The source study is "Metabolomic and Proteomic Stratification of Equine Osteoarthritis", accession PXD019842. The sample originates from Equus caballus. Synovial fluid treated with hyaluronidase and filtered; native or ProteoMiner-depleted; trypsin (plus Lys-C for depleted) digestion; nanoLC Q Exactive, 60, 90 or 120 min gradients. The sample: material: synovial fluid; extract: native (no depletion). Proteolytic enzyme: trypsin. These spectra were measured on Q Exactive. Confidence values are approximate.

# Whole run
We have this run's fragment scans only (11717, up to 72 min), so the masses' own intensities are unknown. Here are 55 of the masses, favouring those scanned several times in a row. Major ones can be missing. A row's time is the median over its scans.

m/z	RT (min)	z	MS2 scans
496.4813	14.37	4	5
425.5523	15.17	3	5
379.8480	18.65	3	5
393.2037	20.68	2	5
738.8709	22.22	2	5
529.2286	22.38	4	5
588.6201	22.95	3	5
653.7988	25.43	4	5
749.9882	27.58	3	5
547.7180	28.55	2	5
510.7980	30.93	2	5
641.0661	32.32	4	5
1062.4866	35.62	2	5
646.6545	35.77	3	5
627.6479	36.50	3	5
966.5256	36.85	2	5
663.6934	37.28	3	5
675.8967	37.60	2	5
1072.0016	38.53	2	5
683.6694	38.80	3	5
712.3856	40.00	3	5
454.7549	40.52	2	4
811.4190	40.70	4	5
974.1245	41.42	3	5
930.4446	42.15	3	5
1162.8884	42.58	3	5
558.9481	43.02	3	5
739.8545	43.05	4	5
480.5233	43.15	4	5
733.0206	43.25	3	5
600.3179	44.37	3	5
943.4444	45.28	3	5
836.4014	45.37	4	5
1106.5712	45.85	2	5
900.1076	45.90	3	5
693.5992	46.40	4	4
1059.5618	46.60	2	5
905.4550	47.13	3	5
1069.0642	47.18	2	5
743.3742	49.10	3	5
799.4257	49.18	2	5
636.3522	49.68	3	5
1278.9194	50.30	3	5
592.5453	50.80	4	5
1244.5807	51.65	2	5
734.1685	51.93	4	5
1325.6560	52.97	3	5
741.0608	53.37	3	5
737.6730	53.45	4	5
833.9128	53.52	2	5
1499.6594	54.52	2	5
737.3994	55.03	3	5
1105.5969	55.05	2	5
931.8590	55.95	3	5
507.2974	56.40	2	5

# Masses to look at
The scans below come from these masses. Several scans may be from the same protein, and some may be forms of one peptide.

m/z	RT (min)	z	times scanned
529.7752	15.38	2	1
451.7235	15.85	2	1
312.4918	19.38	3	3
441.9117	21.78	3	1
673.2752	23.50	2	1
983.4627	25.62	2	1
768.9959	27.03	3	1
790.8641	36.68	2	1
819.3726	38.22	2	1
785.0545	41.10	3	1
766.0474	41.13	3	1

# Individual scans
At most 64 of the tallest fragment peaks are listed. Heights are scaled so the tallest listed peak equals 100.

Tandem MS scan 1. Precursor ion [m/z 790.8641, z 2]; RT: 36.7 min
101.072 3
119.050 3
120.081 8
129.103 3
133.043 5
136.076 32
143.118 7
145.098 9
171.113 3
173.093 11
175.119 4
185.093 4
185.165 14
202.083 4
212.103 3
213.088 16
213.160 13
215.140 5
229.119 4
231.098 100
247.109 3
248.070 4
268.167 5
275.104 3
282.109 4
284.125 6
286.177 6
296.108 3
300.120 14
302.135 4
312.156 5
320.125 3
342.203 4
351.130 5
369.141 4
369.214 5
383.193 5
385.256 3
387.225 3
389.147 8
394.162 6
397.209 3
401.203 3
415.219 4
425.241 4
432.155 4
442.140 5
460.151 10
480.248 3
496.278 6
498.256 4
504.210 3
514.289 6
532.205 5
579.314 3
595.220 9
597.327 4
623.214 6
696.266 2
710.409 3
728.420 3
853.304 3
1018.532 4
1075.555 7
Ions assigned:
- 133.043: immonium C(cam)
- 136.076: immonium Y
- 145.098: int(TA-28)
- 173.093: int(TA)
- 185.165: a2
- 213.088: y2-18
- 213.160: b2
- 215.140: int(LT)
- 229.119: int(VE)
- 231.098: y2
- 248.070: int(SC(cam))
- 268.167: int(TAL-18)
- 282.109: int(PDS-18)
- 284.125: int(ETA-18)
- 286.177: int(TAL)
- 300.120: int(PDS)
- 302.135: int(ETA)
- 342.203: b3
- 387.225: int(TALT)
- 394.162: y3
- 401.203: int(VETA)
- 415.219: int(ETAL)
- 425.241: b4-18
- 460.151: int(PDSC(cam))
- 496.278: b5-18
- 514.289: b5
- 623.214: y5-18
- 710.409: b7-18
- 728.420: b7
- 853.304: y7
Call: IVETALTPDSC(cam)YPD (0.90)
Protein: Joining chain of multimeric IgA and IgM (A0A9L0RV55)

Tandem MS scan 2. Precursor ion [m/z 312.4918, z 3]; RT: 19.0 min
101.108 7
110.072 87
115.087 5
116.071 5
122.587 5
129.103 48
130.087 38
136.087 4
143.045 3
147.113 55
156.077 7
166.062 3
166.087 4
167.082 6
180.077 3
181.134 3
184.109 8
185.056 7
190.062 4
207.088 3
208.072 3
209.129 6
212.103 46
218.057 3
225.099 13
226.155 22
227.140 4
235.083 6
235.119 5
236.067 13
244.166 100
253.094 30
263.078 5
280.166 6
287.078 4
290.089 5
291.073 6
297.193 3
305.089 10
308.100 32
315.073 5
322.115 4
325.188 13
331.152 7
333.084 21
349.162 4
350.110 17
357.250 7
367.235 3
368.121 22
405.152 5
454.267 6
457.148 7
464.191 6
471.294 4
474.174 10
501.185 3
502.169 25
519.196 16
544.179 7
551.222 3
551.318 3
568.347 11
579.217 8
Ions assigned:
- 101.108: immonium K
- 110.072: immonium H
- 122.587: y2^2
- 129.103: y1-18
- 130.087: y1-17
- 147.113: y1
- 184.109: int(PN-28)
- 212.103: int(PN)
- 225.099: int(DH-28)
- 226.155: y2-18
- 227.140: y2-17
- 235.119: int(HP)
- 244.166: y2
- 253.094: int(DH)
- 325.188: int(PNL)
- 349.162: int(HPN)
- 350.110: b3-18
- 357.250: y3
- 368.121: b3
- 454.267: y4-17
- 464.191: int(DHPN)
- 471.294: y4
- 551.222: a5
- 551.318: y5-17
- 568.347: y5
- 579.217: b5
Call: DDHPNLPK (0.95)
Protein: Albumin (ALB, P35747)

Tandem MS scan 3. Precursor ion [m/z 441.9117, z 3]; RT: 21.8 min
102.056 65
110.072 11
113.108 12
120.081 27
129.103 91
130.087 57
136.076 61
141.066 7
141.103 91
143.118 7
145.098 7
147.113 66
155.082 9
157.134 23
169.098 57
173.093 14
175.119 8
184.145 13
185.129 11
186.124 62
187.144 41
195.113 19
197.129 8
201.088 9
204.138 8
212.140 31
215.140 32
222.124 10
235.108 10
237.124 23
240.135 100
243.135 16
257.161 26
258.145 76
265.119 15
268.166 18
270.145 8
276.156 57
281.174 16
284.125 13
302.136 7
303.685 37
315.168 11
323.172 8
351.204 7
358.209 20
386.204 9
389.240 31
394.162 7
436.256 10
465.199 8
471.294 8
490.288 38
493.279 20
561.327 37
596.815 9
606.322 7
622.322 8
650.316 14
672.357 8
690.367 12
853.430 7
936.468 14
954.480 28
Ions assigned:
- 102.056: immonium E
- 129.103: y1-18
- 130.087: y1-17
- 136.076: immonium Y
- 143.118: a1
- 147.113: y1
- 258.145: y2-18
- 276.156: y2
- 284.125: int(EAT-18)
- 302.136: int(EAT)
- 389.240: y3
- 394.162: int(TYE)
- 465.199: int(TYEA)
- 471.294: b4
- 490.288: y4
- 561.327: y5
- 672.357: y6-18
- 690.367: y6
- 853.430: y7
- 936.468: y8-18
- 954.480: y8
Call: (cam)-IAKTYEATLEK (0.70); or IAK(cam)TYEATLEK (0.20)
Protein: Albumin (ALB, P35747)

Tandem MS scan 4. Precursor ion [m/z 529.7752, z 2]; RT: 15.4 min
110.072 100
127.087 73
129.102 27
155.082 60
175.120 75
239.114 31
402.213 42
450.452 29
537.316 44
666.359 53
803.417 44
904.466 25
Ions assigned:
- 110.072: immonium H
- 127.087: a2
- 155.082: b2
- 175.120: y1
- 239.114: int(TH)
- 402.213: y6^2
- 537.316: y4
- 666.359: y5
- 803.417: y6
- 904.466: y7
Call: GPTHEFSKR (0.99)
Protein: Alpha-2-macroglobulin (A2M, F6QAD8)

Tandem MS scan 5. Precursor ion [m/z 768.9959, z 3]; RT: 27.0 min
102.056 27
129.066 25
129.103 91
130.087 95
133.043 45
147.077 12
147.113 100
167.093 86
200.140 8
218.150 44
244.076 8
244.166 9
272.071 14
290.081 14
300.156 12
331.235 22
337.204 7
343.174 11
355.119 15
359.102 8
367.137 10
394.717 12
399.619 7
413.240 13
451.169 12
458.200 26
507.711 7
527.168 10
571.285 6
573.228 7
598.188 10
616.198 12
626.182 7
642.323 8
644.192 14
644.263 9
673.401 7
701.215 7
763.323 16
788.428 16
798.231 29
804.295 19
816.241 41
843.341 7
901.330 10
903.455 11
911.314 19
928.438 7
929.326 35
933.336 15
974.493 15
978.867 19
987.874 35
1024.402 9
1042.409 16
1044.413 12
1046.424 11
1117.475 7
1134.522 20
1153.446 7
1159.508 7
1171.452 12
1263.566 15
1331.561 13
Ions assigned:
- 102.056: a1
- 129.103: y1-18
- 130.087: y1-17
- 133.043: immonium C(cam)
- 147.113: y1
- 200.140: y2-18
- 218.150: y2
- 272.071: b2-18
- 290.081: b2
- 300.156: int(ADL)
- 331.235: y3
- 337.204: y6^2
- 343.174: int(DRA)
- 355.119: int(C(cam)H(cam))
- 367.137: int(H(cam)GD)
- 394.717: y7^2
- 399.619: b6-18^2
- 458.200: int(ADDR)
- 527.168: int(C(cam)H(cam)GD)
- 616.198: a4
- 626.182: b4-18
- 644.192: b4
- 673.401: y6
- 701.215: b5
- 763.323: precursor-17^3
- 788.428: y7
- 798.231: b6-18
- 816.241: b6
- 901.330: a7
- 903.455: y8
- 911.314: b7-18
- 928.438: y16^2
- 929.326: b7
- 974.493: y9
- 978.867: b16-18^2
- 987.874: b16^2
- 1024.402: b8-18
- 1042.409: b8
- 1044.413: b17^2
- 1134.522: y10
- 1153.446: b9-18
- 1171.452: b9
- 1263.566: y11
Call: EC(cam)C(cam)H(cam)GDLLEC(cam)ADDRADLAK (0.90)
Protein: Albumin (ALB, P35747)

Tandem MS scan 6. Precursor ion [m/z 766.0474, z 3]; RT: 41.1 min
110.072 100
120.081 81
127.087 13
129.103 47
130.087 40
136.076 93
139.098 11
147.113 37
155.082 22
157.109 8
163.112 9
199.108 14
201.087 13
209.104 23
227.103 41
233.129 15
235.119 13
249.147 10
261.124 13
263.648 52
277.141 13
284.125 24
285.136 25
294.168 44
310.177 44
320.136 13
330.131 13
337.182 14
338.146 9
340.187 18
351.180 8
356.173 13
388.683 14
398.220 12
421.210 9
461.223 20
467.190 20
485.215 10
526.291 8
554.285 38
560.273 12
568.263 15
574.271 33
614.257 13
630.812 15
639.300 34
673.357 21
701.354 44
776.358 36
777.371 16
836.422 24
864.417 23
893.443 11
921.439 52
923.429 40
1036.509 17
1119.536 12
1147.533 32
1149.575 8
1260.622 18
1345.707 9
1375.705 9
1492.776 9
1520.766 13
Ions assigned:
- 110.072: immonium H
- 120.081: immonium F
- 127.087: int(GP-28)
- 129.103: y1-18
- 130.087: y1-17
- 136.076: immonium Y
- 147.113: y1
- 155.082: int(GP)
- 199.108: int(PE-28)
- 201.087: int(AE)
- 209.104: int(HA)
- 227.103: int(PE)
- 233.129: int(PY-28)
- 235.119: int(HP)
- 261.124: int(PY)
- 277.141: b2-17
- 284.125: int(GPE)
- 285.136: int(FH)
- 294.168: b2
- 310.177: y2
- 320.136: int(HAE-18)
- 330.131: int(AEE)
- 338.146: int(HAE)
- 340.187: int(PEL)
- 351.180: b5^2
- 356.173: int(FHA)
- 388.683: y6^2
- 398.220: int(LFH)
- 421.210: y3-18
- 461.223: b7^2
- 467.190: int(HAEE)
- 485.215: int(FHAE)
- 526.291: a4
- 554.285: b4
- 568.263: y4
- 574.271: b9^2
- 630.812: b10^2
- 639.300: y5
- 673.357: a5
- 701.354: b5
- 776.358: y6
- 836.422: a6
- 864.417: b6
- 893.443: a7
- 921.439: b7
- 923.429: y7
- 1036.509: y8
- 1119.536: a9
- 1147.533: b9
- 1260.622: b10
- 1492.776: a12
- 1520.766: b12
Call: RHPYFYGPELLFHAEEYK (0.99)
Protein: Albumin (ALB, P35747)

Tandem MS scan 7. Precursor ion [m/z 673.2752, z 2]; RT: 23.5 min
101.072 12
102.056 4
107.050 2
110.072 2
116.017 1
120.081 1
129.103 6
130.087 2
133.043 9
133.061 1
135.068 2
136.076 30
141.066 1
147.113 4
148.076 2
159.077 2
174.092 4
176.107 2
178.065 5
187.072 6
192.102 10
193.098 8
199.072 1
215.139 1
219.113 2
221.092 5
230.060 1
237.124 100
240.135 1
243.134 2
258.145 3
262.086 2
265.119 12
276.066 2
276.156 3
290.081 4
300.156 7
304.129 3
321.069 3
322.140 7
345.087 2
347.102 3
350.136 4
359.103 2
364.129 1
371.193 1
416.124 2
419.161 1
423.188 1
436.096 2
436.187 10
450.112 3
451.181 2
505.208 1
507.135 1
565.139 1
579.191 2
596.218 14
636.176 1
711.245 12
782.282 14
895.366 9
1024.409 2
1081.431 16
Ions assigned:
- 102.056: immonium E
- 129.103: y1-18
- 130.087: y1-17
- 133.043: immonium C(cam)
- 136.076: immonium Y
- 147.113: y1
- 159.077: int(GE-28)
- 187.072: int(GE)
- 193.098: int(YG-28)
- 215.139: int(EL-28)
- 221.092: int(YG)
- 237.124: a2
- 243.134: int(EL)
- 258.145: y2-18
- 262.086: int(C(cam)E-28)
- 265.119: b2
- 276.066: int(DC(cam))
- 276.156: y2
- 290.081: int(C(cam)E)
- 300.156: int(GEL)
- 304.129: b3-18
- 321.069: int(C(cam)C(cam))
- 322.140: b3
- 347.102: int(ADC(cam))
- 350.136: int(YGE)
- 371.193: int(GELA)
- 419.161: y3-17
- 423.188: a4
- 436.096: int(DC(cam)C(cam))
- 436.187: y3
- 450.112: int(C(cam)C(cam)E)
- 451.181: b4
- 507.135: int(ADC(cam)C(cam))
- 565.139: int(DC(cam)C(cam)E)
- 579.191: y4-17
- 596.218: y4
- 711.245: y5
- 782.282: y6
- 895.366: y7
- 1024.409: y8
- 1081.431: y9
Call: TYGELADC(cam)C(cam)EK (0.99)
Protein: Albumin (ALB, P35747)

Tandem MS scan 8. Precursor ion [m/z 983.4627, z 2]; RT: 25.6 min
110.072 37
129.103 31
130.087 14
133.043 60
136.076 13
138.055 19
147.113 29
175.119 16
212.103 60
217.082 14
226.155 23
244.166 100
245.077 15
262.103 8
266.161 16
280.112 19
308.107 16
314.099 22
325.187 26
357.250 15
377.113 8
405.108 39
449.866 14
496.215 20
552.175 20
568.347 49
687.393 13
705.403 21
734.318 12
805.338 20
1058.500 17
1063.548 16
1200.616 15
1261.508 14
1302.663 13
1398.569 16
Against scan 2, this peptide measures about 1030.46 Da heavier. Recurring here: scan 2's y1, y2, y3 and y5. Moved by the same mass: that scan's b3 to 1398.569 (b11 here).
Ions assigned:
- 110.072: immonium H
- 129.103: y1-18
- 130.087: y1-17
- 133.043: immonium C(cam)
- 147.113: y1
- 212.103: int(PN)
- 217.082: a2
- 226.155: y2-18
- 244.166: y2
- 245.077: b2
- 266.161: int(HK)
- 280.112: int(C(cam)F-28)
- 308.107: int(C(cam)F)
- 325.187: int(PNL)
- 357.250: y3
- 377.113: a3
- 405.108: b3
- 496.215: int(HKDD)
- 552.175: b4
- 568.347: y5
- 705.403: y6
- 805.338: b13^2
- 1063.548: y9
- 1200.616: y10
- 1261.508: b10
- 1398.569: b11
Call: N(deam)EC(cam)FLTHKDDHPNLPK (0.98)
Protein: Albumin (ALB, P35747)

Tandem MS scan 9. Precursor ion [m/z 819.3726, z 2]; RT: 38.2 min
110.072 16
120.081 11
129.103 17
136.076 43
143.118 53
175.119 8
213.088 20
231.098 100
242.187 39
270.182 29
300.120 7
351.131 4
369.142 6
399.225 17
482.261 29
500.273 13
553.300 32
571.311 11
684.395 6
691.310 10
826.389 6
Ions assigned:
- 136.076: immonium Y
- 143.118: a1
- 213.088: y2-18
- 231.098: y2
- 242.187: a2
- 270.182: b2
- 300.120: int(PDS)
- 399.225: b3
- 482.261: b4-18
- 500.273: b4
- 553.300: b5-18
- 571.311: b5
- 684.395: b6
Call: (cam)-IVETALTPDSC(cam)YPD (0.40)
Protein: Joining chain of multimeric IgA and IgM (A0A9L0RV55), if the peptide is right

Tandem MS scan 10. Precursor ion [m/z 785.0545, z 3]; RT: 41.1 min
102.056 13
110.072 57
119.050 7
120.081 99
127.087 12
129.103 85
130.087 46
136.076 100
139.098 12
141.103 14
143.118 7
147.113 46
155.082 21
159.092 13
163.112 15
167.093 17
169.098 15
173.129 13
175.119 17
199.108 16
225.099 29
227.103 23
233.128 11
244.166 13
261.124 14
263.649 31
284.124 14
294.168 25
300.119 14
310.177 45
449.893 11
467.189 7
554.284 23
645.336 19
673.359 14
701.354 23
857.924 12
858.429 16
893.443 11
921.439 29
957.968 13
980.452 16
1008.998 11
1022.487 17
Against scan 6, this peptide measures about 57.02 Da heavier. Shared peaks include scan 6's b2, b4, b5, b7, y1 and y2. Moved by the same mass: scan 6's y7 to 980.452.
Ions assigned:
- 102.056: immonium E
- 110.072: immonium H
- 120.081: immonium F
- 127.087: int(GP-28)
- 129.103: y1-18
- 130.087: y1-17
- 136.076: immonium Y
- 147.113: y1
- 155.082: int(GP)
- 199.108: int(PE-28)
- 227.103: int(PE)
- 233.128: int(PY-28)
- 261.124: int(PY)
- 284.124: int(GPE)
- 294.168: b2
- 310.177: y2
- 554.284: b4
- 673.359: a5
- 701.354: b5
- 857.924: b13^2
- 858.429: b13^2+i
- 893.443: b14^2
- 921.439: b7
- 957.968: b15^2
- 980.452: y7
- 1022.487: b16^2
Call: RHPYFYGPELLFH(cam)AEEYK (0.70)
Protein: Albumin (ALB, P35747), if the peptide is right

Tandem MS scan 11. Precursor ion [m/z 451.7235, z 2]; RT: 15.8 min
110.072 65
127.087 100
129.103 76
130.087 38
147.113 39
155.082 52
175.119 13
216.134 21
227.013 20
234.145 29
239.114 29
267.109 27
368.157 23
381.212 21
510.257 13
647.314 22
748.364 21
Compared with scan 4, this peptide measures about 156.10 Da lighter. The peaks in common include scan 4's b2. Moved by the same mass: scan 4's y4 to 381.212 (y3 here), y5 to 510.257 (y4 here), y6 to 647.314 (y5 here), y7 to 748.364 (y6 here).
Ions assigned:
- 110.072: immonium H
- 127.087: a2
- 129.103: y1-18
- 130.087: y1-17
- 147.113: y1
- 155.082: b2
- 216.134: y2-18
- 234.145: y2
- 239.114: int(TH)
- 267.109: int(HE)
- 368.157: int(THE)
- 381.212: y3
- 510.257: y4
- 647.314: y5
- 748.364: y6
Call: GPTHEFSK (0.99)
Protein: Alpha-2-macroglobulin (A2M, F6QAD8)

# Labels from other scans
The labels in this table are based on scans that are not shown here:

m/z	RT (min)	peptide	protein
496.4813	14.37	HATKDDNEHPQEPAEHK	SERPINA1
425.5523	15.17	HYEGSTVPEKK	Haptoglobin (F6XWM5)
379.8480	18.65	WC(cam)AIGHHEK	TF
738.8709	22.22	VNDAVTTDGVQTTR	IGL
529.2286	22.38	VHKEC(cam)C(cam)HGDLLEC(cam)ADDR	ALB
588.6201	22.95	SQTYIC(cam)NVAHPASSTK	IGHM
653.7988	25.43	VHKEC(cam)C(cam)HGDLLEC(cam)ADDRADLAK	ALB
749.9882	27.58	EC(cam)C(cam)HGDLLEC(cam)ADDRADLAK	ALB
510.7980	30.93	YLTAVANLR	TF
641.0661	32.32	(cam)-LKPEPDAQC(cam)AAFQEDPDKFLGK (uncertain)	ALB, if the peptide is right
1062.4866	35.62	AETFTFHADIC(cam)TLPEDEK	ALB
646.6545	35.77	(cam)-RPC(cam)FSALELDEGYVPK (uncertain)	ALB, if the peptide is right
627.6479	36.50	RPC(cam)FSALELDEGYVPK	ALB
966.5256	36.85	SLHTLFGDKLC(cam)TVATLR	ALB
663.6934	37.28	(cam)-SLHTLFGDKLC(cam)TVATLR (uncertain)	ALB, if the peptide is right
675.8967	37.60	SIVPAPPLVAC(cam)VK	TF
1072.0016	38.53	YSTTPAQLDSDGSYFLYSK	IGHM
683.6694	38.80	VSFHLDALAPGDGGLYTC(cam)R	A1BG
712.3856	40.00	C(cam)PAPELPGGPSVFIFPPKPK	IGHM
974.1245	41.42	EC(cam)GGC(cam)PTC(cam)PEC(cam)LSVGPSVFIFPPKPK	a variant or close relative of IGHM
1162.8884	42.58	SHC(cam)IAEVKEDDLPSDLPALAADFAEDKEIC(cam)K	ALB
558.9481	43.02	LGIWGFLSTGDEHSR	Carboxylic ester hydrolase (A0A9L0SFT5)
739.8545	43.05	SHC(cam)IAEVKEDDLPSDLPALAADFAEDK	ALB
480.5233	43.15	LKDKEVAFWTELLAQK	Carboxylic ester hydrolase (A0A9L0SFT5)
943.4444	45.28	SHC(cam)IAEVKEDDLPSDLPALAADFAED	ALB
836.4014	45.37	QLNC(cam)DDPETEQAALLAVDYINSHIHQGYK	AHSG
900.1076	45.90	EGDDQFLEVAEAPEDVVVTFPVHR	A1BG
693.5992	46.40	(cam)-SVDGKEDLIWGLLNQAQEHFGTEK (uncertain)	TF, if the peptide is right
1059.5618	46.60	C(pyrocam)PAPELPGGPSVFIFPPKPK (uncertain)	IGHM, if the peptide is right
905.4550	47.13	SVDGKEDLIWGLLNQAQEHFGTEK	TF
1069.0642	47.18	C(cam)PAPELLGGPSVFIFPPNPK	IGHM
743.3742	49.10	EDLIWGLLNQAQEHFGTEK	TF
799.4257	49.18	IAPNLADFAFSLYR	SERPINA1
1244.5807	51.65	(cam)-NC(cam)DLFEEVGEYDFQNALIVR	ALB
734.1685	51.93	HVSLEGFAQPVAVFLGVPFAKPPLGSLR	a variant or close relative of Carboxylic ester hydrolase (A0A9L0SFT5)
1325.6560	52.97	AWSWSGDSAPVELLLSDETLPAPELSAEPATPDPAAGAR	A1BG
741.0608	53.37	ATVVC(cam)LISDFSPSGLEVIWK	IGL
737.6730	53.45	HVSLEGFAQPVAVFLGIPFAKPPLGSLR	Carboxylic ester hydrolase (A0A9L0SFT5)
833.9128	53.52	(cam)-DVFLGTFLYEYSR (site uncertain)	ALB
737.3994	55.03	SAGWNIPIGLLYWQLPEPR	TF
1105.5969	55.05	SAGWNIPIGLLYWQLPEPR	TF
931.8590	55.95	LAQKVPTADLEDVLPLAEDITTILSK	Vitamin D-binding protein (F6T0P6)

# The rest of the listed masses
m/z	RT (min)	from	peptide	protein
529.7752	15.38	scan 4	GPTHEFSKR	A2M
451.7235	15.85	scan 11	GPTHEFSK	A2M
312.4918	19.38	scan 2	DDHPNLPK	ALB
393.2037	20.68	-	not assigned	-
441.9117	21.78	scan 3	(cam)-IAKTYEATLEK (site uncertain)	ALB
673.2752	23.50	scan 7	TYGELADC(cam)C(cam)EK	ALB
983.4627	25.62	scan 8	N(deam)EC(cam)FLTHKDDHPNLPK	ALB
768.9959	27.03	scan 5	EC(cam)C(cam)H(cam)GDLLEC(cam)ADDRADLAK	ALB
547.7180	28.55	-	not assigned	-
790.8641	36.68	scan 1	IVETALTPDSC(cam)YPD	Joining chain of multimeric IgA and IgM (A0A9L0RV55)
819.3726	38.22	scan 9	(cam)-IVETALTPDSC(cam)YPD (only a guess)	Joining chain of multimeric IgA and IgM (A0A9L0RV55), if the peptide is right
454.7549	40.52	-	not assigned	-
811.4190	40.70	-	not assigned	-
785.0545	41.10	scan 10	RHPYFYGPELLFH(cam)AEEYK (uncertain)	ALB, if the peptide is right
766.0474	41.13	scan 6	RHPYFYGPELLFHAEEYK	ALB
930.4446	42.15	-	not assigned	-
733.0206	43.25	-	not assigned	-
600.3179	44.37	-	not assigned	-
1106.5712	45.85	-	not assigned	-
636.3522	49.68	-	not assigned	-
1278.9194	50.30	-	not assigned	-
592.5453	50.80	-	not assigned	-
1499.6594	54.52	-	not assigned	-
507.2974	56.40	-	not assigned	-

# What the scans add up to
- Scans 2, 3, 5, 6, 7 and 8: 6 peptides of Albumin (ALB, P35747). These scans cover residues 107-117, 123-138, 168-185, 267-285 and 372-382 of its 607 residues. Scan 10 may belong here too.
- Scans 4 and 11: 2 peptides of Alpha-2-macroglobulin (A2M, F6QAD8). These scans cover residues 109-117 of its 1467 residues.